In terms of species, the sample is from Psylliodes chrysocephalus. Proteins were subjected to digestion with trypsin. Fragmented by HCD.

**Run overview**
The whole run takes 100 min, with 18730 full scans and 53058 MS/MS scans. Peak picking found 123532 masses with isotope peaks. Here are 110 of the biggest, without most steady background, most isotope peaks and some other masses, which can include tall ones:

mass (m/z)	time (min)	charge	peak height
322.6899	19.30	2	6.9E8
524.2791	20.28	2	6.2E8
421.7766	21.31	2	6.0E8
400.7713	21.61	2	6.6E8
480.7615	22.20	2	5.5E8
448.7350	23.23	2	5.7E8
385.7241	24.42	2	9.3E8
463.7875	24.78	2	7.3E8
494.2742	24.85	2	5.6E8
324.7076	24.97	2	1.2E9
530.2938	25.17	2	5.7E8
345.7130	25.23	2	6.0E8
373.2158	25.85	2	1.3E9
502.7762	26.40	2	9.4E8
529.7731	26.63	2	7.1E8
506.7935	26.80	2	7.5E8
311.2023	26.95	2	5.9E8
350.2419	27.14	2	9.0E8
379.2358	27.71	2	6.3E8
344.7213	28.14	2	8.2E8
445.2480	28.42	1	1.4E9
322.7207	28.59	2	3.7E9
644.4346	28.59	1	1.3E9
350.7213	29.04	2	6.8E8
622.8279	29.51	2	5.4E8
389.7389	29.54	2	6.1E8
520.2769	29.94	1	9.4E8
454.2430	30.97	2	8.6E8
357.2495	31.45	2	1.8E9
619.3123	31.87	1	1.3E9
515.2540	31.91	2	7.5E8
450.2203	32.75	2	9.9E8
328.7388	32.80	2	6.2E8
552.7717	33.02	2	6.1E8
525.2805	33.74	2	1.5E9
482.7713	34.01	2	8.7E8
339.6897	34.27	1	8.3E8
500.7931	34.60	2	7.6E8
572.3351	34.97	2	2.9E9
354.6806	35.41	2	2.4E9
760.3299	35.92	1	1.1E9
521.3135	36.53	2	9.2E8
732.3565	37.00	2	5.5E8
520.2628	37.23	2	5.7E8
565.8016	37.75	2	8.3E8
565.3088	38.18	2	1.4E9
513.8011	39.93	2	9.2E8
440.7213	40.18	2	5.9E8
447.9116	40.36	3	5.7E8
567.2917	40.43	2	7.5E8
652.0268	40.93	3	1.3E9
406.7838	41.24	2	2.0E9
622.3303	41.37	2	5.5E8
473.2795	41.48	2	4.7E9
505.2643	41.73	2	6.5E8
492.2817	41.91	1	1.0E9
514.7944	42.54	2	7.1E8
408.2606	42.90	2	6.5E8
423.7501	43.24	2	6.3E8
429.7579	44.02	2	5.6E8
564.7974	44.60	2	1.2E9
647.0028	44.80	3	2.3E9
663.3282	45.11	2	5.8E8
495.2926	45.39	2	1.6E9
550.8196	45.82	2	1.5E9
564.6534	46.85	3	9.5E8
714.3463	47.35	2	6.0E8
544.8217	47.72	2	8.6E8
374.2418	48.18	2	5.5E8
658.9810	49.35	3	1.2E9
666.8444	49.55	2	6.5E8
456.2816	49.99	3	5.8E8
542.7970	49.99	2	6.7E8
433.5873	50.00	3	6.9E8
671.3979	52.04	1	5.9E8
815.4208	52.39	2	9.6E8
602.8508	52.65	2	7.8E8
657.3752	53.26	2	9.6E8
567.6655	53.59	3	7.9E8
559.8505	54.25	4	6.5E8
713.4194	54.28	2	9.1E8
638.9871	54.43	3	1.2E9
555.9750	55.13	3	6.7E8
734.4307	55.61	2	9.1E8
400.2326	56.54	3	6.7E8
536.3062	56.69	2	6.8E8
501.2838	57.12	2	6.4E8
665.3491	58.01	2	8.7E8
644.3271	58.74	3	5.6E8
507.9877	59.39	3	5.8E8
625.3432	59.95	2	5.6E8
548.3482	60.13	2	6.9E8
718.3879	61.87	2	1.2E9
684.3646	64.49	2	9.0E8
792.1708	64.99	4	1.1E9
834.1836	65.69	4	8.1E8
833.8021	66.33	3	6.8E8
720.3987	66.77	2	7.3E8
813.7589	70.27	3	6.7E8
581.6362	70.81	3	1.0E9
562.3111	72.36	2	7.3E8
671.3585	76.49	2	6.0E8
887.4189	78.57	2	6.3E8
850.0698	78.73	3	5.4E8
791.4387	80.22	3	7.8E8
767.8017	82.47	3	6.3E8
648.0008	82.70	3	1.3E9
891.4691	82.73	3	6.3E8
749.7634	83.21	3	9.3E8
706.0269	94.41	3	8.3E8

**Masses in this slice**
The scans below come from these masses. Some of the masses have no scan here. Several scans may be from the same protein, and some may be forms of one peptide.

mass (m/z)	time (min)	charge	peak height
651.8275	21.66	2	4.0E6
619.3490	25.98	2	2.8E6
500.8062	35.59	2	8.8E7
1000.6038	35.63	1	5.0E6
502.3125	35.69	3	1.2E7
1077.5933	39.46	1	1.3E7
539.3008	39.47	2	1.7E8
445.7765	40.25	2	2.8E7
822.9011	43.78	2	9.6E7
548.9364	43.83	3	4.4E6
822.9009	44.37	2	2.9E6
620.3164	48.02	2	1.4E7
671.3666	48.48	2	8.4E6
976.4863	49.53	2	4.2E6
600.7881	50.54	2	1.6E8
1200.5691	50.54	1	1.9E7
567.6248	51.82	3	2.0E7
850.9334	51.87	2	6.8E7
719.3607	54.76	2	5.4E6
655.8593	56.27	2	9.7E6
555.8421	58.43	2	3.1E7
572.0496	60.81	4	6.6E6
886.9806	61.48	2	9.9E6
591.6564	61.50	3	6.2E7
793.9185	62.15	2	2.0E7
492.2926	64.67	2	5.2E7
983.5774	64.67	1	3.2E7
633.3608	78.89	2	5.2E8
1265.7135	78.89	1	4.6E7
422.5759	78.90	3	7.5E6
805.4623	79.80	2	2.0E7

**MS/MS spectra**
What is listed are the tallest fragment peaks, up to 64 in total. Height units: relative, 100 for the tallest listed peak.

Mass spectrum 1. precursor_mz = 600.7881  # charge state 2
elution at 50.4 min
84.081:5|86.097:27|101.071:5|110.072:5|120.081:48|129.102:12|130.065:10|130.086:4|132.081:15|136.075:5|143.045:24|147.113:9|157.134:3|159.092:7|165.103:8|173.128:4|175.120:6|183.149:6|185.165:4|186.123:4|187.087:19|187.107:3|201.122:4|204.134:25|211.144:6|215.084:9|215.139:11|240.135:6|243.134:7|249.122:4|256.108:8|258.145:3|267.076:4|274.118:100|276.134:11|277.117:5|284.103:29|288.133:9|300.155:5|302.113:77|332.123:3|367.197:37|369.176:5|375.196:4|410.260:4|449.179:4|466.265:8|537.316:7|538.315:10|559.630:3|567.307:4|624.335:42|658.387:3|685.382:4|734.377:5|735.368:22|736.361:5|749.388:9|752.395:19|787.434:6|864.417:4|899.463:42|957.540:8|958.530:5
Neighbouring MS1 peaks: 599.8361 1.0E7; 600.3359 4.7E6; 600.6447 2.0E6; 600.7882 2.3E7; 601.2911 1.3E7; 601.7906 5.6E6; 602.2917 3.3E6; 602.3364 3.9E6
Interpretation: DWFQGTVYGK
Reliability: confident, 99%
From: Malate dehydrogenase (PSYICH_LOCUS7078, A0A9P0GDA6)
Annotation: Imm-K-NH3 = 84.08, Imm-Q = 101.07, Imm-F = 120.08, y1-H2O = 129.10, y1-NH3 = 130.09, Imm-Y = 136.08, y1 = 147.11, Imm-W = 159.09, TV-CO internal = 173.13, y2-H2O = 186.12, y2-NH3 = 187.11, TV internal = 201.12, y2 = 204.13, GTV-H2O internal = 240.14, GTV internal = 258.15, a2 = 274.12, FQ internal = 276.13, b2-H2O = 284.10, b2 = 302.11, y3 = 367.20, b3 = 449.18, y4 = 466.27, y6 = 624.34, y7-H2O = 734.38, y7-NH3 = 735.37, y7 = 752.40, y8 = 899.46

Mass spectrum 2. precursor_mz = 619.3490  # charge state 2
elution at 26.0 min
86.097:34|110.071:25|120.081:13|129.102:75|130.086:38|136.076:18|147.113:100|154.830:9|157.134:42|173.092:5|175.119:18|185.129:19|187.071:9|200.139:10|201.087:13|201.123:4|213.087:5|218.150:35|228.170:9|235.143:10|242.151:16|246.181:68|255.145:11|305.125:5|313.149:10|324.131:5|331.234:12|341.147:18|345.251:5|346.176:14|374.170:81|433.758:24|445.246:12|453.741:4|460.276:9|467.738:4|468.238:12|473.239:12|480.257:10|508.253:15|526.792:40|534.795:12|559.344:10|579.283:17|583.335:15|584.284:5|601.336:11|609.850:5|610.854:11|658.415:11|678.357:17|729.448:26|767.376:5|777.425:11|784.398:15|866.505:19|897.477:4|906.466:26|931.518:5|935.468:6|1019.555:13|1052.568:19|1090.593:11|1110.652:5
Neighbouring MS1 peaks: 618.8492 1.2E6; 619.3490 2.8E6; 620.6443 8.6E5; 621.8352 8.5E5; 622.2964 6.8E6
Interpretation: ALGEHAVVELAK isolated at M+1
Reliability: probable, 90%
From: a variant or close relative of Fatty acyl-CoA reductase (PSYICH_LOCUS14378, A0A9P0D8W1)
Annotation: Imm-L/I = 86.10, Imm-H = 110.07, y1-H2O = 129.10, y1-NH3 = 130.09, y1 = 147.11, a2 = 157.13, b2 = 185.13, GE internal = 187.07, y2-H2O = 200.14, y2-NH3 = 201.12, y2 = 218.15, b3 = 242.15, GEH internal = 324.13, y3 = 331.23, y8²⁺ = 433.76, b9²⁺ = 453.74, y4 = 460.28, a5 = 480.26, b5 = 508.25, y10²⁺ = 526.79, y5 = 559.34, b6 = 579.28, y11²⁺ = 583.34, precursor-H2O²⁺ = 609.85, y6 = 658.42, b7 = 678.36, y7 = 729.45, b8 = 777.43, y8 = 866.51, b9 = 906.47, b10 = 1019.56, y10 = 1052.57, b11 = 1090.59

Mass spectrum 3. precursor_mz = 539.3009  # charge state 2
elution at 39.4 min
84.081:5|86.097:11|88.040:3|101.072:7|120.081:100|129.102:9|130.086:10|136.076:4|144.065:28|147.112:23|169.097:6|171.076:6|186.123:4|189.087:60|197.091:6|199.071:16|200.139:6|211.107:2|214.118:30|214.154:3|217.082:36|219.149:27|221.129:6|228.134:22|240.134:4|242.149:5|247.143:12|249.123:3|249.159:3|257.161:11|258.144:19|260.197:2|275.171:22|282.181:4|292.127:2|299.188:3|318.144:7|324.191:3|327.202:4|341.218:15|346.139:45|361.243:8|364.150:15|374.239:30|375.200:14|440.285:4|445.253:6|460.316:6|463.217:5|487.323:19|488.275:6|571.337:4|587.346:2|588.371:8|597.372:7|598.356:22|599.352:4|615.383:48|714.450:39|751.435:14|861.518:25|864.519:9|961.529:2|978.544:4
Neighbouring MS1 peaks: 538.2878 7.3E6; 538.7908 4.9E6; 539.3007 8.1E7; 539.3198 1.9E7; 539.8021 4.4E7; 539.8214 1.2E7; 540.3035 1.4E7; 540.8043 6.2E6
Interpretation: DTFVQIVQK
Reliability: confident, 99%
From: Malate dehydrogenase (PSYICH_LOCUS7078, A0A9P0GDA6)
Annotation: Imm-K-NH3 = 84.08, Imm-L/I = 86.10, a1 = 88.04, Imm-Q = 101.07, Imm-F = 120.08, y1-H2O = 129.10, y1-NH3 = 130.09, y1 = 147.11, a2 = 189.09, b2-H2O = 199.07, VQ-CO internal = 200.14, QI-CO internal = 214.15, b2 = 217.08, FV-CO internal = 219.15, TF-CO internal = 221.13, VQ internal = 228.13, QI internal = 242.15, FV internal = 247.14, TF internal = 249.12, y2-H2O = 257.16, y2-NH3 = 258.14, y2 = 275.17, VQI internal = 341.22, b3-H2O = 346.14, b3 = 364.15, y3 = 374.24, FVQ internal = 375.20, VQIV internal = 440.29, b4 = 463.22, y4 = 487.32, y5-NH3 = 598.36, y5 = 615.38, y6 = 714.45, y7 = 861.52
Probably mixed in: VNLYQVTLK [z=2] - b2 = 214.12, y2 = 260.20, b3 = 327.20, y3 = 361.24, y5 = 588.37, y6 = 751.44, y7 = 864.52

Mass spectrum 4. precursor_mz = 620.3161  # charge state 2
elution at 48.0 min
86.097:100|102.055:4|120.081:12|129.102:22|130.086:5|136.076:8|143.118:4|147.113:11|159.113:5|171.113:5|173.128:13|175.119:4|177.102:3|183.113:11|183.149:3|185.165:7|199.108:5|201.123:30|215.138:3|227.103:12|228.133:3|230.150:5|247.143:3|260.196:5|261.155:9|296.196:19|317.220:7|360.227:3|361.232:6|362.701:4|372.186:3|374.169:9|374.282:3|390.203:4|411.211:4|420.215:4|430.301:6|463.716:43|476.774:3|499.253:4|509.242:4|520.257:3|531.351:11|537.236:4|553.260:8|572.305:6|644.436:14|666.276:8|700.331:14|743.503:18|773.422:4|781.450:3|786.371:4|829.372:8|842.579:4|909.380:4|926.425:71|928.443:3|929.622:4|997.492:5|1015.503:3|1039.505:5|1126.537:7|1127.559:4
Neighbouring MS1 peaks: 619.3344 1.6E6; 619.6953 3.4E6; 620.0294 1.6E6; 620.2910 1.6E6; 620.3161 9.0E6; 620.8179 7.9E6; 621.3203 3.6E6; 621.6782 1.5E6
Interpretation: ISIPEFYENK
Reliability: confident, 99%
From: Fatty acyl-CoA reductase (PSYICH_LOCUS14378, A0A9P0D8W1)
Annotation: Imm-L/I = 86.10, Imm-E = 102.06, Imm-F = 120.08, y1-H2O = 129.10, y1-NH3 = 130.09, Imm-Y = 136.08, y1 = 147.11, a2 = 173.13, b2-H2O = 183.11, PE-CO internal = 199.11, b2 = 201.12, PE internal = 227.10, y2 = 261.16, b3-H2O = 296.20, y3-H2O = 372.19, PEF internal = 374.17, y7²⁺ = 463.72, y8²⁺ = 520.26, PEFY internal = 537.24, y4 = 553.26, PEFYE internal = 666.28, y5 = 700.33, y6 = 829.37, y7 = 926.43, y8 = 1039.51, y9 = 1126.54

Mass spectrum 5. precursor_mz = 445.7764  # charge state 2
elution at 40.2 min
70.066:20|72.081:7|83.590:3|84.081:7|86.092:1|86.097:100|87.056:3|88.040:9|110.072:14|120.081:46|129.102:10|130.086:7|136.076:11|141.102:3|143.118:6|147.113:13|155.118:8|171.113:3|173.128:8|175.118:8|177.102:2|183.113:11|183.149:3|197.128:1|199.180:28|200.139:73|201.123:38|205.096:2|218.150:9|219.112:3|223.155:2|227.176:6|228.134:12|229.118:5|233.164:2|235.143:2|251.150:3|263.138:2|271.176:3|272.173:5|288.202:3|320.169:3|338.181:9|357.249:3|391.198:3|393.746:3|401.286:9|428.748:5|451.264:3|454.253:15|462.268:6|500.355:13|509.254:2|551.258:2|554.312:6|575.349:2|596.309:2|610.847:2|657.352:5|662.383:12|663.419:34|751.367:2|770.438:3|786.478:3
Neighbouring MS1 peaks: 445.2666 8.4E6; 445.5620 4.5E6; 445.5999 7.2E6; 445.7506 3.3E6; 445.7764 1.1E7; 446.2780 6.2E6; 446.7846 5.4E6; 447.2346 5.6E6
Interpretation: NIYVLIR
Reliability: probable, 95%
From: Fatty acyl-CoA reductase (PSYICH_LOCUS14378, A0A9P0D8W1)
Annotation: Imm-V = 72.08, Imm-L/I = 86.10, a1 = 87.06, Imm-Y = 136.08, y1 = 175.12, LI-CO internal = 199.18, a2 = 200.14, LI internal = 227.18, b2 = 228.13, YV-CO internal = 235.14, YV internal = 263.14, y2-NH3 = 271.18, y2 = 288.20, b3 = 391.20, y3 = 401.29, y4 = 500.36, y5 = 663.42

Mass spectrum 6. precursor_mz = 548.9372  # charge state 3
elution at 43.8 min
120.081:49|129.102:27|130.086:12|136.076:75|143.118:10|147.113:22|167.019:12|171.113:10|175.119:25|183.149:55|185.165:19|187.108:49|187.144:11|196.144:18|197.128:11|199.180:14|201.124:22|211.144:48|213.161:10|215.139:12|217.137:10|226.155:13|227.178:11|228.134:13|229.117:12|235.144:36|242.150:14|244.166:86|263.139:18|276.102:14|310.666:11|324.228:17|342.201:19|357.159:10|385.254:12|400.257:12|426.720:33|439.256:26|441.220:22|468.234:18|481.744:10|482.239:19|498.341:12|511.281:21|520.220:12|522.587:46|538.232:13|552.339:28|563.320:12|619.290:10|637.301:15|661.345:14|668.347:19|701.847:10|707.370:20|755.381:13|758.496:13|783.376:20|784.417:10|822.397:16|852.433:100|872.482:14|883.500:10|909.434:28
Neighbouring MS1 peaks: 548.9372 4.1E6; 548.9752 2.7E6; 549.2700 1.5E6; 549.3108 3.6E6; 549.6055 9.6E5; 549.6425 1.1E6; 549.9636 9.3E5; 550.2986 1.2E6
Interpretation: YVSMGVVSDGSYGVPK
Reliability: confident, 99%
From: Malate dehydrogenase (PSYICH_LOCUS7078, A0A9P0GDA6)
Annotation: y1-H2O = 129.10, y1-NH3 = 130.09, Imm-Y = 136.08, y1 = 147.11, y2-H2O = 226.16, a2 = 235.14, y2 = 244.17, b2 = 263.14, SMG internal = 276.10, y4 = 400.26, b5-H2O = 520.22, b5 = 538.23, y5 = 563.32, b6-H2O = 619.29, b6 = 637.30, y7 = 707.37, y8 = 822.40, y9 = 909.43
Probably mixed in: IPILDIQPSNIHER [z=3] - y1 = 175.12, b2 = 211.14, b3 = 324.23, y3 = 441.22, b5 = 552.34, y5 = 668.35, y6 = 755.38, y7 = 852.43

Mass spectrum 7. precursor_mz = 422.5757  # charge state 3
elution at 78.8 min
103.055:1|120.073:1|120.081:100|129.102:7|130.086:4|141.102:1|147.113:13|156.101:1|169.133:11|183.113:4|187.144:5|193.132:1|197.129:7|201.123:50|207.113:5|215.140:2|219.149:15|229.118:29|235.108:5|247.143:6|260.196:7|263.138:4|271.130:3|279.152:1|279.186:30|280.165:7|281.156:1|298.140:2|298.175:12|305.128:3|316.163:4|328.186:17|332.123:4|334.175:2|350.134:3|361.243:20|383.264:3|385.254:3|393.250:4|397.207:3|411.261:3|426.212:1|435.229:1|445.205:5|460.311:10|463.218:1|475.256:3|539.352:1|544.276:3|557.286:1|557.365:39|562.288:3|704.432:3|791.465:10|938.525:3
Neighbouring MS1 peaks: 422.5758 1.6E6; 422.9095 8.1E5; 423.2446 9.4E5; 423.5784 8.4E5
Interpretation: DLVFSFPVTIK
Reliability: confident, 99%
From: Malate dehydrogenase (PSYICH_LOCUS7078, A0A9P0GDA6)
Annotation: Imm-F = 120.08, y1-H2O = 129.10, y1-NH3 = 130.09, y1 = 147.11, PV-CO internal = 169.13, TI-CO internal = 187.14, PV internal = 197.13, a2 = 201.12, FS-CO internal = 207.11, TI internal = 215.14, VF-CO internal = 219.15, b2 = 229.12, FS internal = 235.11, VF internal = 247.14, y2 = 260.20, y5²⁺ = 279.19, PVT-H2O internal = 280.17, PVT internal = 298.18, VFS-H2O internal = 316.16, b3 = 328.19, VFS internal = 334.18, y3 = 361.24, PVTI internal = 411.26, y4 = 460.31, b4 = 475.26, y5-H2O = 539.35, b5-H2O = 544.28, y5 = 557.37, b5 = 562.29, y6 = 704.43, y7 = 791.47, y8 = 938.53

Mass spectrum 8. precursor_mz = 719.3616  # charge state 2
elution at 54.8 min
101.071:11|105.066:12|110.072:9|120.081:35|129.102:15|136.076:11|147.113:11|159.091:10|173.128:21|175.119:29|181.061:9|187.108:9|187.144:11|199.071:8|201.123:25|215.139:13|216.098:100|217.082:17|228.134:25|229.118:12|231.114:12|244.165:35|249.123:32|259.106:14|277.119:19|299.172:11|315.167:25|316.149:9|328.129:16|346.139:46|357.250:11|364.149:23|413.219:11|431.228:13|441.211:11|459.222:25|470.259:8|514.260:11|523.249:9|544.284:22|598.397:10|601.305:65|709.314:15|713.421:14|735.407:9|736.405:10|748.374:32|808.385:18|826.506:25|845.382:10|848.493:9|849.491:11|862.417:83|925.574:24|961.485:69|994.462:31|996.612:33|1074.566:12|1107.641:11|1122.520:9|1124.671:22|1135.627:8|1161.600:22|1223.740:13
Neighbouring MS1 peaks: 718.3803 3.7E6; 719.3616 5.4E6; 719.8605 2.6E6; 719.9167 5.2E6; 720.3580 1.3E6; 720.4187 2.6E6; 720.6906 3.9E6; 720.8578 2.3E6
Interpretation: EFSIVNFGPNASR
Reliability: confident, 99%
From: Fatty acyl-CoA reductase (PSYICH_LOCUS14378, A0A9P0D8W1)
Annotation: Imm-F = 120.08, SI-CO internal = 173.13, y1 = 175.12, SI internal = 201.12, a2 = 249.12, b2-H2O = 259.11, b2 = 277.12, b3-H2O = 346.14, b3 = 364.15, b4-H2O = 459.22, y5 = 544.28, y6 = 601.31, y7 = 748.37, y8 = 862.42, y9 = 961.49, y10 = 1074.57, y11 = 1161.60
Probably mixed in: SQVQAVIDAGLLPK [z=2] - y1 = 147.11, b2 = 216.10, y2 = 244.17, b3 = 315.17, y3 = 357.25, b5 = 514.26, y7 = 713.42, y8 = 826.51, y9 = 925.57, y10 = 996.61, y11 = 1124.67, y12 = 1223.74

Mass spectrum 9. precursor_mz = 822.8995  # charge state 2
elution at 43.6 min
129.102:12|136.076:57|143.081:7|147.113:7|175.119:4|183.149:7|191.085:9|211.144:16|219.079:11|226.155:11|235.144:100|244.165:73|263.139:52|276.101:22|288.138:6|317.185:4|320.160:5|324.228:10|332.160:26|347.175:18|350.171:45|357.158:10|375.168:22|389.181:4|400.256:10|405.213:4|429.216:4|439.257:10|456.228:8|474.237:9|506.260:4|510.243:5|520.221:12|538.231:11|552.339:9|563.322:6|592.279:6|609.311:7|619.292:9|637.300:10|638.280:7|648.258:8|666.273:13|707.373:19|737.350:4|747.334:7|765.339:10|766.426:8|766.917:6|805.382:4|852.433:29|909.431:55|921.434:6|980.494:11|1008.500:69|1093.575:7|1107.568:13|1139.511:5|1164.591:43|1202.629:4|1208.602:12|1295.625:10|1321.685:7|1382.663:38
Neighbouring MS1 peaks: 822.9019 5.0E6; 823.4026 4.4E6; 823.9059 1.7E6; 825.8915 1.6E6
The same neutral mass as scan 6, in a different charge state and at about the same time. Shared peaks include scan 6's b5, b6, y1, y2, y4, y5, y7 and y9.
Interpretation: YVSMGVVSDGSYGVPK
Reliability: confident, 99%
From: Malate dehydrogenase (PSYICH_LOCUS7078, A0A9P0GDA6)
Annotation: y1-H2O = 129.10, Imm-Y = 136.08, y1 = 147.11, SM-CO internal = 191.09, SM internal = 219.08, y2-H2O = 226.16, a2 = 235.14, y2 = 244.17, b2 = 263.14, SMG internal = 276.10, MGV internal = 288.14, YGV internal = 320.16, b3-H2O = 332.16, b3 = 350.17, VSMG internal = 375.17, y4 = 400.26, b5-H2O = 520.22, b5 = 538.23, y5 = 563.32, b6-H2O = 619.29, b6 = 637.30, y7 = 707.37, y9 = 909.43, y10 = 1008.50, y11 = 1107.57, y12 = 1164.59, y13 = 1295.63, y14 = 1382.66

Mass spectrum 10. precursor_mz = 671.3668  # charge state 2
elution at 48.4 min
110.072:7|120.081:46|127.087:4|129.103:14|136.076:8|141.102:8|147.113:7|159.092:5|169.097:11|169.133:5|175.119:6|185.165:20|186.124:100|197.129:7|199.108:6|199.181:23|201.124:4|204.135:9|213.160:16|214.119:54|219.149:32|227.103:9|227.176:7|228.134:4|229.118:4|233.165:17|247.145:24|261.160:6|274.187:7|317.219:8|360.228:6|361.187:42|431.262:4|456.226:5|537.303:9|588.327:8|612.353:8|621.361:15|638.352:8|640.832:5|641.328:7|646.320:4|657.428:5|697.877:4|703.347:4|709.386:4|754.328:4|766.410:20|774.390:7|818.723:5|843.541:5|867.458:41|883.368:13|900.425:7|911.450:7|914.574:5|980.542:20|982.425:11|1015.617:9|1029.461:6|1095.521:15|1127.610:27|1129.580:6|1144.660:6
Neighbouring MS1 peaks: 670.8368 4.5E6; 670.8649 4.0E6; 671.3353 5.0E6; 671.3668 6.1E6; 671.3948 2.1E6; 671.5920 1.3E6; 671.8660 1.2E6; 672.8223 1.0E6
Interpretation: NVFITGATGYLGK isolated at M+1
Reliability: confident, 99%
From: Fatty acyl-CoA reductase (PSYICH_LOCUS14378, A0A9P0D8W1)
Annotation: Imm-F = 120.08, y1-H2O = 129.10, Imm-Y = 136.08, y1 = 147.11, a2 = 186.12, y2 = 204.14, b2 = 214.12, VF-CO internal = 219.15, FI-CO internal = 233.17, VF internal = 247.15, FI internal = 261.16, y3 = 317.22, VFI internal = 360.23, b3 = 361.19, y5 = 537.30, y6 = 638.35, y7 = 709.39, y8 = 766.41, y9 = 867.46, y10 = 980.54, y11 = 1127.61

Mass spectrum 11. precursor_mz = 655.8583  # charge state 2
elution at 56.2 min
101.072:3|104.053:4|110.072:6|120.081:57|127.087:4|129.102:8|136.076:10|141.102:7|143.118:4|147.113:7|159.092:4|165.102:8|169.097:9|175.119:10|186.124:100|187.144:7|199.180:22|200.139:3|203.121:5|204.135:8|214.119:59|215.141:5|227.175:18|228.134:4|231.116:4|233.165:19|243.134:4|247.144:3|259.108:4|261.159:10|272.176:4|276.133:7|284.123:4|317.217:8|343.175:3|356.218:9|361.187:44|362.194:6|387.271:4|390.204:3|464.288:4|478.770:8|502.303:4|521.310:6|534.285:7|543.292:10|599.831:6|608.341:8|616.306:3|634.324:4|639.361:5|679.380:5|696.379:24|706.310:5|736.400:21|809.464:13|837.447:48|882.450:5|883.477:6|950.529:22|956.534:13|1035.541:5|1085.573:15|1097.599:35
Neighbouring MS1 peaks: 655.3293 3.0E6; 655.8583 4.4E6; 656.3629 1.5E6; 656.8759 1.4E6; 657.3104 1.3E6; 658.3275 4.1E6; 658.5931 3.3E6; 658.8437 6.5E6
Interpretation: NVFITGASGFLGK
Reliability: confident, 99%
From: a variant or close relative of Fatty acyl-CoA reductase (PSYICH_LOCUS14378, A0A9P0D8W1)
Annotation: Imm-F = 120.08, y1-H2O = 129.10, y1 = 147.11, a2 = 186.12, IT-CO internal = 187.14, y2 = 204.14, b2 = 214.12, IT internal = 215.14, FI-CO internal = 233.17, VF internal = 247.14, FI internal = 261.16, y3 = 317.22, b3-H2O = 343.18, b3 = 361.19, y4 = 464.29, y5 = 521.31, y6 = 608.34, y7 = 679.38, y8 = 736.40, y9 = 837.45, y10 = 950.53, y11 = 1097.60
Probably mixed in: LLEFLGHDVLR [z=2] - y1 = 175.12, b2 = 227.18, b3 = 356.22, y3 = 387.27, y5 = 639.36, y6 = 696.38, y7 = 809.46, y8 = 956.53, y9 = 1085.57

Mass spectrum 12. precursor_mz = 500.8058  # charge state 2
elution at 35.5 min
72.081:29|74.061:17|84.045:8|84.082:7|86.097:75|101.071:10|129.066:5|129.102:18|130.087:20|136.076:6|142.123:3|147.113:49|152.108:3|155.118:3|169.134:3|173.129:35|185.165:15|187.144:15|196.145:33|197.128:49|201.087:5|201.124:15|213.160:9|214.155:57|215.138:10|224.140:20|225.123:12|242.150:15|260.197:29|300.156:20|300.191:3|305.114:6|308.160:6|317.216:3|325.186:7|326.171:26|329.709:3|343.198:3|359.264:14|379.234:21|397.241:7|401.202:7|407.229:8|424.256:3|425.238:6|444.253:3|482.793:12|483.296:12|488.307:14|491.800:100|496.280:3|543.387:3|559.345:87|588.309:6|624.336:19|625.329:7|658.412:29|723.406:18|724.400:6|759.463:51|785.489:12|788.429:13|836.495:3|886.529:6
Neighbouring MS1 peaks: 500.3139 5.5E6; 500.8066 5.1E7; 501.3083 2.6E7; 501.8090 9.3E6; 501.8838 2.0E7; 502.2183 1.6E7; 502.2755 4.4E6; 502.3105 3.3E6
Interpretation: QLTVAEVIK
Reliability: confident, 99%
From: Malate dehydrogenase (PSYICH_LOCUS7078, A0A9P0GDA6)
Annotation: Imm-V = 72.08, Imm-T = 74.06, Imm-E-H2O = 84.05, Imm-K-NH3 = 84.08, Imm-L/I = 86.10, a1 = 101.07, y1-H2O = 129.10, y1-NH3 = 130.09, y1 = 147.11, TV-CO internal = 173.13, VI-CO internal = 185.17, AE internal = 201.09, TV internal = 201.12, VI internal = 213.16, a2 = 214.16, b2-H2O = 224.14, b2-NH3 = 225.12, b2 = 242.15, y2 = 260.20, VAE internal = 300.16, b3-H2O = 325.19, b3-NH3 = 326.17, y6²⁺ = 329.71, b3 = 343.20, y3 = 359.26, TVAE internal = 401.20, b4-H2O = 424.26, b4-NH3 = 425.24, y4 = 488.31, precursor-H2O²⁺ = 491.80, b5-NH3 = 496.28, y5 = 559.35, b6-H2O = 624.34, y6 = 658.41, b7-H2O = 723.41, y7 = 759.46, b8-H2O = 836.50
Probably mixed in: ITNQLLGLK [z=2] - b2 = 215.14, y3 = 317.22, y5 = 543.39, y7 = 785.49, y8 = 886.53

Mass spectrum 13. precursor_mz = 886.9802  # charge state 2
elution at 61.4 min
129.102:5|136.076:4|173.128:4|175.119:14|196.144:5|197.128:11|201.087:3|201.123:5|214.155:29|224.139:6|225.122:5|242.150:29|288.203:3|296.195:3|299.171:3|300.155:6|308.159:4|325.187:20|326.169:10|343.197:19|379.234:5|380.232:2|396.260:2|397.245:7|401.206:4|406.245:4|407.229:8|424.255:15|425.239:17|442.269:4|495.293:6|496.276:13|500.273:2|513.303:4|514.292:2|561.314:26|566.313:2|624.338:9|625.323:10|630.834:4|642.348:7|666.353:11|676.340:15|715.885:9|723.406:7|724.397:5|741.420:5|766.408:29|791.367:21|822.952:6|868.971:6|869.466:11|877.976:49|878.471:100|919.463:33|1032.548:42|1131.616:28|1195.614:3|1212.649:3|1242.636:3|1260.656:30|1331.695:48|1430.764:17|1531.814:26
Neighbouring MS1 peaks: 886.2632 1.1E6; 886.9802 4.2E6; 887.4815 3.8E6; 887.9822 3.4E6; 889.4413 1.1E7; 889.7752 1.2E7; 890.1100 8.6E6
Compared with scan 12, the neutral mass is about 772.35 Da heavier. Shared peaks include that scan's b2 and b3. Moved by the same mass: that scan's y1 to 919.46 (y7 here), y2 to 1032.55 (y8 here), y3 to 1131.62 (y9 here), y4 to 1260.66 (y10 here), y5 to 1331.70 (y11 here).
Interpretation: QLTVAEVIKDDSWLR
Reliability: confident, 99%
From: Malate dehydrogenase (PSYICH_LOCUS7078, A0A9P0GDA6)
Annotation: TV-CO internal = 173.13, y1 = 175.12, AE internal = 201.09, TV internal = 201.12, a2 = 214.16, b2-H2O = 224.14, b2-NH3 = 225.12, b2 = 242.15, y2 = 288.20, VAE internal = 300.16, b3-H2O = 325.19, b3-NH3 = 326.17, b3 = 343.20, TVAE internal = 401.21, b4-H2O = 424.26, b4-NH3 = 425.24, b4 = 442.27, b5-H2O = 495.29, b5-NH3 = 496.28, b5 = 513.30, y4 = 561.31, y9²⁺ = 566.31, b6-H2O = 624.34, b6-NH3 = 625.32, y10²⁺ = 630.83, b6 = 642.35, y11²⁺ = 666.35, y5 = 676.34, y12²⁺ = 715.89, b7-H2O = 723.41, b7 = 741.42, y13²⁺ = 766.41, y6 = 791.37, y14²⁺ = 822.95, precursor-H2O²⁺ = 877.98, precursor-NH3²⁺ = 878.47, y7 = 919.46, y8 = 1032.55, y9 = 1131.62, b11-NH3 = 1195.61, b11 = 1212.65, y10 = 1260.66, y11 = 1331.70, y12 = 1430.76, y13 = 1531.81

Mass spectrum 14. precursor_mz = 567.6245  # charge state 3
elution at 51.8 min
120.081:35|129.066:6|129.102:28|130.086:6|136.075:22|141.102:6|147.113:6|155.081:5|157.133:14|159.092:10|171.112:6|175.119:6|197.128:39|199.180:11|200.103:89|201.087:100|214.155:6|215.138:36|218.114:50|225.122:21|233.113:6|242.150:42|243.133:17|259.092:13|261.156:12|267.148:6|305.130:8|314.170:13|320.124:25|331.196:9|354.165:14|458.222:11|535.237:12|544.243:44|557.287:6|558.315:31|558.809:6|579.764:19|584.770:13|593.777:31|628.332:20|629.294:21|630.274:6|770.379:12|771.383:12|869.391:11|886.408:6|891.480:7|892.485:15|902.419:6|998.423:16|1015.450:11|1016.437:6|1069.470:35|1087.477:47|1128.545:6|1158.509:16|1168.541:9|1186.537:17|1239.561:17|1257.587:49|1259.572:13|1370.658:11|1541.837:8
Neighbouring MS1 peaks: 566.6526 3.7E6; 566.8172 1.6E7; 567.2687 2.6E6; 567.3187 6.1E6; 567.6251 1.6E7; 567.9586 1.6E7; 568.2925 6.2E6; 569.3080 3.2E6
Interpretation: ELEEEKEEAVAIIQA
Reliability: confident, 99%
From: Malate dehydrogenase (PSYICH_LOCUS7078, A0A9P0GDA6)
Annotation: AV internal = 171.11, y2-H2O = 200.10, y2-NH3 = 201.09, IQ-CO internal = 214.16, a2 = 215.14, y2 = 218.11, b2-H2O = 225.12, IQ internal = 242.15, b2 = 243.13, EE internal = 259.09, y3-NH3 = 314.17, y3 = 331.20, b3-H2O = 354.17, KEEA internal = 458.22, b9-H2O²⁺ = 535.24, b9²⁺ = 544.24, b10-H2O²⁺ = 584.77, b10²⁺ = 593.78, b11²⁺ = 629.29, b7-H2O = 869.39, b8-H2O = 998.42, b8 = 1016.44, b9-H2O = 1069.47, b9 = 1087.48, b10-H2O = 1168.54, b10 = 1186.54, b11-H2O = 1239.56, b11 = 1257.59, b12 = 1370.66

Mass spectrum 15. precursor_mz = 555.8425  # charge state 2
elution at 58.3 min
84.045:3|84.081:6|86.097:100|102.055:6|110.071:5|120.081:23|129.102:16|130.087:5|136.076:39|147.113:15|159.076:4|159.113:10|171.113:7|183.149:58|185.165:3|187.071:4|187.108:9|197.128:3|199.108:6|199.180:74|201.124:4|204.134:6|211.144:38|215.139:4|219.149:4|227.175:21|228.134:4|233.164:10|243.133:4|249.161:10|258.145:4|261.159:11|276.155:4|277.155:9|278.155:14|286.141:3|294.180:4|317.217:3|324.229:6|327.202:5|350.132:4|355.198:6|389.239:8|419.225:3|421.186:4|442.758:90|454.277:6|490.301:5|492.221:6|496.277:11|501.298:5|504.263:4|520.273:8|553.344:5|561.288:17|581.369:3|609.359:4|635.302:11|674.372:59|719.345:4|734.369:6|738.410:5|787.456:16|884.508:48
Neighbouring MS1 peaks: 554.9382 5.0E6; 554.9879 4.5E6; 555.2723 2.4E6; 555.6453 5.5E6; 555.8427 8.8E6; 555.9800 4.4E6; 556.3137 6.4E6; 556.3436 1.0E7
Interpretation: IIPIIGDIEK
Reliability: confident, 99%
From: Fatty acyl-CoA reductase (PSYICH_LOCUS14378, A0A9P0D8W1)
Annotation: Imm-E-H2O = 84.05, Imm-K-NH3 = 84.08, Imm-L/I = 86.10, Imm-E = 102.06, y1-H2O = 129.10, y1-NH3 = 130.09, y1 = 147.11, IG internal = 171.11, IP-CO internal = 183.15, a2 = 199.18, IP internal = 211.14, IE-CO internal = 215.14, b2 = 227.18, IE internal = 243.13, y2-H2O = 258.15, y2 = 276.16, IGD internal = 286.14, b3 = 324.23, y3 = 389.24, y8²⁺ = 442.76, PIIGD internal = 496.28, y4 = 504.26, y5 = 561.29, PIIGDI internal = 609.36, y6 = 674.37, y7 = 787.46, y8 = 884.51

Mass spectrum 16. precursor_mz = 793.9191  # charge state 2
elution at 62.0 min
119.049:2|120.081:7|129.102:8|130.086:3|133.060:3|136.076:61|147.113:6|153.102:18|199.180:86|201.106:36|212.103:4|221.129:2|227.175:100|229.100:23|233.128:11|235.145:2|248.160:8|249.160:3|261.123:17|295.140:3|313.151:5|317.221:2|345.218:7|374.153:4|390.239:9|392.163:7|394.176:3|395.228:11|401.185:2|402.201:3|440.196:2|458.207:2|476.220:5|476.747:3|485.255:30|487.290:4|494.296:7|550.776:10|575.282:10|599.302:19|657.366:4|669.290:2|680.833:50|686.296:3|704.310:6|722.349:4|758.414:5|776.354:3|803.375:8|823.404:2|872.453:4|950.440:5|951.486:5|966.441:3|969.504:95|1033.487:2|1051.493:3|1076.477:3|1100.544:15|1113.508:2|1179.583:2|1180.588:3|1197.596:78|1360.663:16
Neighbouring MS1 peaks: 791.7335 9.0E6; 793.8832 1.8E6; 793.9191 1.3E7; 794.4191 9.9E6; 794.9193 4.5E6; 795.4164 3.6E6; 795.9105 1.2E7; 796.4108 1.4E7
Interpretation: LIYPMPNTYVFTK
Reliability: confident, 99%
From: Fatty acyl-CoA reductase (PSYICH_LOCUS14378, A0A9P0D8W1)
Annotation: Imm-F = 120.08, y1-H2O = 129.10, y1-NH3 = 130.09, Imm-Y = 136.08, y1 = 147.11, a2 = 199.18, PM-CO internal = 201.11, PN internal = 212.10, b2 = 227.18, PM internal = 229.10, YP-CO internal = 233.13, y2 = 248.16, YP internal = 261.12, PNT-H2O internal = 295.14, PNT internal = 313.15, b3 = 390.24, YPM internal = 392.16, y3 = 395.23, PMPN internal = 440.20, y8-NH3²⁺ = 476.75, y8²⁺ = 485.26, b4 = 487.29, y4 = 494.30, y9²⁺ = 550.78, PNTYV internal = 575.28, y10²⁺ = 599.30, y5 = 657.37, y11²⁺ = 680.83, PMPNTY internal = 704.31, PNTYVF internal = 722.35, y6 = 758.41, y7 = 872.45, y8-H2O = 951.49, y8 = 969.50, y9 = 1100.54, y10-H2O = 1179.58, y10-H2O iso1 = 1180.59, y10 = 1197.60, y11 = 1360.66

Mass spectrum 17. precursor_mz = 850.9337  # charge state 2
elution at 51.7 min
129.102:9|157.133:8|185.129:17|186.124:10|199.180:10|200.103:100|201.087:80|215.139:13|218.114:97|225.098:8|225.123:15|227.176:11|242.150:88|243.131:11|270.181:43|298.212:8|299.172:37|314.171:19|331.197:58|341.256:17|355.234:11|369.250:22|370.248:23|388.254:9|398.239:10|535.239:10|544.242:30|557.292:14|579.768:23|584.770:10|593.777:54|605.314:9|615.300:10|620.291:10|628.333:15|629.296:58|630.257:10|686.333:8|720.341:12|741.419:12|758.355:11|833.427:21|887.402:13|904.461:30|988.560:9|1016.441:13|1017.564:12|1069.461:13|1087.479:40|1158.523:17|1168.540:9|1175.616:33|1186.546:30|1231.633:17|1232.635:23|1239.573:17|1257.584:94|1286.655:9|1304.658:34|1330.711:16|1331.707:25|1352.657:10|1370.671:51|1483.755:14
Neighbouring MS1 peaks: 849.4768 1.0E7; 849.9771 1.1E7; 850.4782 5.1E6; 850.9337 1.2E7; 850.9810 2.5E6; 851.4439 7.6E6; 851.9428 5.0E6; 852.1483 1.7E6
The same neutral mass as scan 14, at another charge and at about the same time. Recurring here: scan 14's b9²⁺, b10, b10²⁺, b11, b11²⁺, b12, y2 and y3.
Interpretation: ELEEEKEEAVAIIQA
Reliability: confident, 99%
From: Malate dehydrogenase (PSYICH_LOCUS7078, A0A9P0GDA6)
Annotation: AI-CO internal = 157.13, AI internal = 185.13, II-CO internal = 199.18, y2-H2O = 200.10, y2-NH3 = 201.09, a2 = 215.14, y2 = 218.11, b2-H2O = 225.12, II internal = 227.18, IQ internal = 242.15, b2 = 243.13, AII internal = 298.21, y3-NH3 = 314.17, y3 = 331.20, IIQ internal = 355.23, b9-H2O²⁺ = 535.24, b9²⁺ = 544.24, b10-H2O²⁺ = 584.77, b10²⁺ = 593.78, b11-H2O²⁺ = 620.29, b11²⁺ = 629.30, b5 = 630.26, b6 = 758.36, b7 = 887.40, b8 = 1016.44, b9-H2O = 1069.46, b9 = 1087.48, b10-H2O = 1168.54, b10 = 1186.55, b11-H2O = 1239.57, b11 = 1257.58, b12-H2O = 1352.66, b12 = 1370.67, b13 = 1483.76

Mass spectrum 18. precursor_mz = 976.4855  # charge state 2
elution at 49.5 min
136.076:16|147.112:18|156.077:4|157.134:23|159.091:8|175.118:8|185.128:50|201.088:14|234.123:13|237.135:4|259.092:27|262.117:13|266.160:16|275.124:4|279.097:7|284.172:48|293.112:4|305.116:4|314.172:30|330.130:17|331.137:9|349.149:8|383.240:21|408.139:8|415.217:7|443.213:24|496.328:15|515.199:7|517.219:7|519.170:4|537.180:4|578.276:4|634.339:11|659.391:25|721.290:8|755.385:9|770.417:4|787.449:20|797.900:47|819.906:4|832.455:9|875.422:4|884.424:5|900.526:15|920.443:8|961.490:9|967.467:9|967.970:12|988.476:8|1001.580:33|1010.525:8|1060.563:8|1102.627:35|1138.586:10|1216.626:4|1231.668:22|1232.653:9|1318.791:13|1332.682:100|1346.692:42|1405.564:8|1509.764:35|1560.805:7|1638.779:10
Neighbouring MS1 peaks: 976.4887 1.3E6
Interpretation: LAEEYDETTLQYLVHK
Reliability: confident, 99%
From: Fatty acyl-CoA reductase (PSYICH_LOCUS14378, A0A9P0D8W1)
Annotation: Imm-Y = 136.08, y1 = 147.11, a2 = 157.13, b2 = 185.13, AE internal = 201.09, VH internal = 237.14, EE internal = 259.09, y2-H2O = 266.16, YD internal = 279.10, y2 = 284.17, EY internal = 293.11, b3 = 314.17, AEE internal = 330.13, y3 = 383.24, EYD internal = 408.14, a4 = 415.22, b4 = 443.21, y4 = 496.33, EEYD internal = 537.18, y5 = 659.39, y12²⁺ = 755.39, y6-NH3 = 770.42, y6 = 787.45, y13²⁺ = 819.91, y14-H2O²⁺ = 875.42, y14²⁺ = 884.42, y7 = 900.53, precursor-H2O²⁺ = 967.47, precursor-NH3²⁺ = 967.97, y8 = 1001.58, y9 = 1102.63, y10 = 1231.67, y11 = 1346.69, y12 = 1509.76, y13 = 1638.78

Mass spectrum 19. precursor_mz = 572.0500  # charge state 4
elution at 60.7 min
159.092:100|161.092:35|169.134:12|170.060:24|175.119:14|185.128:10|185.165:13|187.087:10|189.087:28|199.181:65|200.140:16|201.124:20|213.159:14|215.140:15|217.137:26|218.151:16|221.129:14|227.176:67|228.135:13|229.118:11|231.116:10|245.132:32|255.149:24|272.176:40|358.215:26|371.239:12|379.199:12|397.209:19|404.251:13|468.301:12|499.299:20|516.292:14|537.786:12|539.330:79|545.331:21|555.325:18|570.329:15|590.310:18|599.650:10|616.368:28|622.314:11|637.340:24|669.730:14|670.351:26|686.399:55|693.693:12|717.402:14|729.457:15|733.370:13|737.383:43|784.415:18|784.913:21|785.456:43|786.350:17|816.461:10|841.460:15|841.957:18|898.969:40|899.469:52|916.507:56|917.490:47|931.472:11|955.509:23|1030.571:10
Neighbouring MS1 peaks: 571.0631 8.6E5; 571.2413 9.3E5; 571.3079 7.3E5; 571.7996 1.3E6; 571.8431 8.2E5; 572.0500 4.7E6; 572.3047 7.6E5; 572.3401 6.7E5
Interpretation: STWLDINIRPDHVFADSVAK isolated at M+1
Reliability: probable, 90%
From: a variant or close relative of Fatty acyl-CoA reductase (PSYICH_LOCUS14378, A0A9P0D8W1)
Annotation: Imm-W = 159.09, a2 = 161.09, b2 = 189.09, y2-H2O = 200.14, y2-NH3 = 201.12, y2 = 218.15, y4 = 404.25, y6 = 590.31, y16³⁺ = 599.65, y17³⁺ = 637.34, y7 = 737.38, y14²⁺ = 784.91, y15²⁺ = 841.46, y15²⁺ iso1 = 841.96, y16²⁺ = 898.97, y16²⁺ iso1 = 899.47, y17²⁺ = 955.51

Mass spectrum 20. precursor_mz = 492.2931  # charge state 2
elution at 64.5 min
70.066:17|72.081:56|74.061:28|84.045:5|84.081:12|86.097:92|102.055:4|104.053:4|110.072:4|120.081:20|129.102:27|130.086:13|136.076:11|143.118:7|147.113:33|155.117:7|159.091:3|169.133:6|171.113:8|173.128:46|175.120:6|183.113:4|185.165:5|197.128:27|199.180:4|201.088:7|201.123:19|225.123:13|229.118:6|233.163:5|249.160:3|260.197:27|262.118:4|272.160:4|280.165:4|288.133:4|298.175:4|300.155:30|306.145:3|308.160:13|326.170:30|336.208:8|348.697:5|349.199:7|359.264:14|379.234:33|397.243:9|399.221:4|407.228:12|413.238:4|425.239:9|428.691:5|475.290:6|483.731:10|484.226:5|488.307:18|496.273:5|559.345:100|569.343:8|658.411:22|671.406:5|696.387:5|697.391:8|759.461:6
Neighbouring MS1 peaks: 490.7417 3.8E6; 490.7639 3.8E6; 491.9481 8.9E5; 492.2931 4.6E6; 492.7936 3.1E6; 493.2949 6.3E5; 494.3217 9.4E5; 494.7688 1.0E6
Compared with scan 12, the neutral mass is about 17.03 Da lighter. The peaks in common include scan 12's y1, y2, y3, y4, y5, y6 and y7. Moved by the same mass: that scan's b2 to 225.12, b3 to 326.17.
Interpretation: [-17.0265]-QLTVAEVIK
Reliability: confident, 99%
From: Malate dehydrogenase (PSYICH_LOCUS7078, A0A9P0GDA6)
Annotation: Imm-V = 72.08, Imm-T = 74.06, a1 = 84.05, Imm-K-NH3 = 84.08, Imm-L/I = 86.10, Imm-E = 102.06, y1-H2O = 129.10, y1-NH3 = 130.09, VA-CO internal = 143.12, y1 = 147.11, VA internal = 171.11, TV-CO internal = 173.13, TV-H2O internal = 183.11, a2 = 197.13, AE internal = 201.09, TV internal = 201.12, b2 = 225.12, EV internal = 229.12, y2 = 260.20, TVA internal = 272.16, a3 = 298.18, VAE internal = 300.16, b3-H2O = 308.16, b3 = 326.17, y3 = 359.26, a4 = 397.24, VAEV internal = 399.22, b4-H2O = 407.23, AEVI internal = 413.24, b4 = 425.24, y4 = 488.31, b5 = 496.27, y5 = 559.35, y6 = 658.41, y7 = 759.46

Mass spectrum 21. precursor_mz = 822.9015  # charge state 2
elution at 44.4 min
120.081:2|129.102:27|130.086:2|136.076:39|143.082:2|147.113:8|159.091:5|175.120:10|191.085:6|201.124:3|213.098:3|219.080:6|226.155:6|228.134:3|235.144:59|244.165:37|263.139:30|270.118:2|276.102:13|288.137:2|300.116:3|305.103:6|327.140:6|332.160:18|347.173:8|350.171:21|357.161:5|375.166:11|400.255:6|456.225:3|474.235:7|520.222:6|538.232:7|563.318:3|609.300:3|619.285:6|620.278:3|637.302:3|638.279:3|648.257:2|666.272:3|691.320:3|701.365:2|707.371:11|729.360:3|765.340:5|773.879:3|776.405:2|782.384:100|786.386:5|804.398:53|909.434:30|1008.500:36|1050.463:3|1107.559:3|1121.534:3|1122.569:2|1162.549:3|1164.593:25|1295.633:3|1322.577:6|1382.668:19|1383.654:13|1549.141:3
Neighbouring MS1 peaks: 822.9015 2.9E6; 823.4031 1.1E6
Same neutral mass as scan 6, at another charge. Recurring here: scan 6's b5, b6, y1, y2, y4, y5, y7 and y9.
Interpretation: YVSMGVVSDGSYGVPK
Reliability: confident, 99%
From: Malate dehydrogenase (PSYICH_LOCUS7078, A0A9P0GDA6)
Annotation: y1-H2O = 129.10, y1-NH3 = 130.09, Imm-Y = 136.08, y1 = 147.11, SM-CO internal = 191.09, SM internal = 219.08, y2-H2O = 226.16, a2 = 235.14, y2 = 244.17, b2 = 263.14, SMG internal = 276.10, MGV internal = 288.14, b3-H2O = 332.16, b3 = 350.17, y4 = 400.26, b5-H2O = 520.22, b5 = 538.23, y5 = 563.32, b6-H2O = 619.29, b6 = 637.30, y7 = 707.37, y9 = 909.43, y10 = 1008.50, y11 = 1107.56, y12 = 1164.59, y13 = 1295.63, y14 = 1382.67

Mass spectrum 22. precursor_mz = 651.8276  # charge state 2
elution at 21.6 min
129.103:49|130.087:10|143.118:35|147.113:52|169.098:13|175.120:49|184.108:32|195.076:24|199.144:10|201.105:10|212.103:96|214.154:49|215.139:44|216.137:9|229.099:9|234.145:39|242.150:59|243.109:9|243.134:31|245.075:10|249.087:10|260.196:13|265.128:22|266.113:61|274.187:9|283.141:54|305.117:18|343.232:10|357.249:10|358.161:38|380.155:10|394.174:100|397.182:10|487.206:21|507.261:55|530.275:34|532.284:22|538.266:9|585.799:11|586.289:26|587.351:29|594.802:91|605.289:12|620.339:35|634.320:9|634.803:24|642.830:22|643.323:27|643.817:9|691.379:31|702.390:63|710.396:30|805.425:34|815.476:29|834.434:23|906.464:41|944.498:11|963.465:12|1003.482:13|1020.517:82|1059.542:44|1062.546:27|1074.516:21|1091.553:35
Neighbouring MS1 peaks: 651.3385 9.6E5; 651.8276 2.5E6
Interpretation: NPANTNALIC[+57.0215]SK
Reliability: confident, 99%
From: Malate dehydrogenase (PSYICH_LOCUS7078, A0A9P0GDA6)
Annotation: y1-H2O = 129.10, y1-NH3 = 130.09, y1 = 147.11, PA internal = 169.10, a2 = 184.11, b2-NH3 = 195.08, b2 = 212.10, y2-H2O = 216.14, y2 = 234.15, b3-H2O = 265.13, b3-NH3 = 266.11, b3 = 283.14, b4-NH3 = 380.16, y3 = 394.17, b4 = 397.18, y4 = 507.26, y11-H2O²⁺ = 585.80, y11-NH3²⁺ = 586.29, y11²⁺ = 594.80, y5 = 620.34, precursor-H2O²⁺ = 642.83, precursor-NH3²⁺ = 643.32, y6 = 691.38, y7 = 805.43, y8 = 906.46, y9-NH3 = 1003.48, y9 = 1020.52, y10-NH3 = 1074.52, y10 = 1091.55

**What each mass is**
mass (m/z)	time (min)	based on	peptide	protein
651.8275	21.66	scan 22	NPANTNALIC[+57.0215]SK	Malate dehydrogenase (A0A9P0GDA6)
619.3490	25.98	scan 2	ALGEHAVVELAK isolated at M+1	a variant or close relative of Fatty acyl-CoA reductase (A0A9P0D8W1)
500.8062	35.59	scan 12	QLTVAEVIK	Malate dehydrogenase (A0A9P0GDA6)
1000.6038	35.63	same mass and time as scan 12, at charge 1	QLTVAEVIK	Malate dehydrogenase (A0A9P0GDA6)
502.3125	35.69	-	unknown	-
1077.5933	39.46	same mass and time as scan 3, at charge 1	DTFVQIVQK	Malate dehydrogenase (A0A9P0GDA6)
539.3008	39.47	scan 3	DTFVQIVQK	Malate dehydrogenase (A0A9P0GDA6)
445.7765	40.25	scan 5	NIYVLIR	Fatty acyl-CoA reductase (A0A9P0D8W1)
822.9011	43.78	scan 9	YVSMGVVSDGSYGVPK	Malate dehydrogenase (A0A9P0GDA6)
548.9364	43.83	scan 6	YVSMGVVSDGSYGVPK	Malate dehydrogenase (A0A9P0GDA6)
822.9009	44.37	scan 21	YVSMGVVSDGSYGVPK	Malate dehydrogenase (A0A9P0GDA6)
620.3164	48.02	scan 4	ISIPEFYENK	Fatty acyl-CoA reductase (A0A9P0D8W1)
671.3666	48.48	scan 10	NVFITGATGYLGK isolated at M+1	Fatty acyl-CoA reductase (A0A9P0D8W1)
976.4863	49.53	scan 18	LAEEYDETTLQYLVHK	Fatty acyl-CoA reductase (A0A9P0D8W1)
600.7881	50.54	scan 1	DWFQGTVYGK	Malate dehydrogenase (A0A9P0GDA6)
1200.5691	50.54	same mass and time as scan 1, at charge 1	DWFQGTVYGK	Malate dehydrogenase (A0A9P0GDA6)
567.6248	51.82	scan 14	ELEEEKEEAVAIIQA	Malate dehydrogenase (A0A9P0GDA6)
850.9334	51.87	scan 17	ELEEEKEEAVAIIQA	Malate dehydrogenase (A0A9P0GDA6)
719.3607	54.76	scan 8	EFSIVNFGPNASR	Fatty acyl-CoA reductase (A0A9P0D8W1)
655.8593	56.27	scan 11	NVFITGASGFLGK	a variant or close relative of Fatty acyl-CoA reductase (A0A9P0D8W1)
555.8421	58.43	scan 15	IIPIIGDIEK	Fatty acyl-CoA reductase (A0A9P0D8W1)
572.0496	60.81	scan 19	STWLDINIRPDHVFADSVAK isolated at M+1	a variant or close relative of Fatty acyl-CoA reductase (A0A9P0D8W1)
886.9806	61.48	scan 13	QLTVAEVIKDDSWLR	Malate dehydrogenase (A0A9P0GDA6)
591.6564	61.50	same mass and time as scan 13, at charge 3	QLTVAEVIKDDSWLR	Malate dehydrogenase (A0A9P0GDA6)
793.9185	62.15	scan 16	LIYPMPNTYVFTK	Fatty acyl-CoA reductase (A0A9P0D8W1)
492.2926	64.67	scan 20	[-17.0265]-QLTVAEVIK	Malate dehydrogenase (A0A9P0GDA6)
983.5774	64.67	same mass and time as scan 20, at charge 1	[-17.0265]-QLTVAEVIK	Malate dehydrogenase (A0A9P0GDA6)
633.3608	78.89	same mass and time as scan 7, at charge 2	DLVFSFPVTIK	Malate dehydrogenase (A0A9P0GDA6)
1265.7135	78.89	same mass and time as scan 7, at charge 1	DLVFSFPVTIK	Malate dehydrogenase (A0A9P0GDA6)
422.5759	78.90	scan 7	DLVFSFPVTIK	Malate dehydrogenase (A0A9P0GDA6)
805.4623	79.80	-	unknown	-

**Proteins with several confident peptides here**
- Scans 1, 3, 6, 7, 9, 12, 13, 14, 17, 20, 21 and 22: 8 peptides of Malate dehydrogenase (PSYICH_LOCUS7078, A0A9P0GDA6). These scans cover residues 131-142, 206-229, 256-292 and 318-332 of its 332 residues.
- Scans 2, 4, 5, 8, 10, 11, 15, 16, 18 and 19: 10 peptides of Fatty acyl-CoA reductase (PSYICH_LOCUS14378, A0A9P0D8W1) or of its close relatives.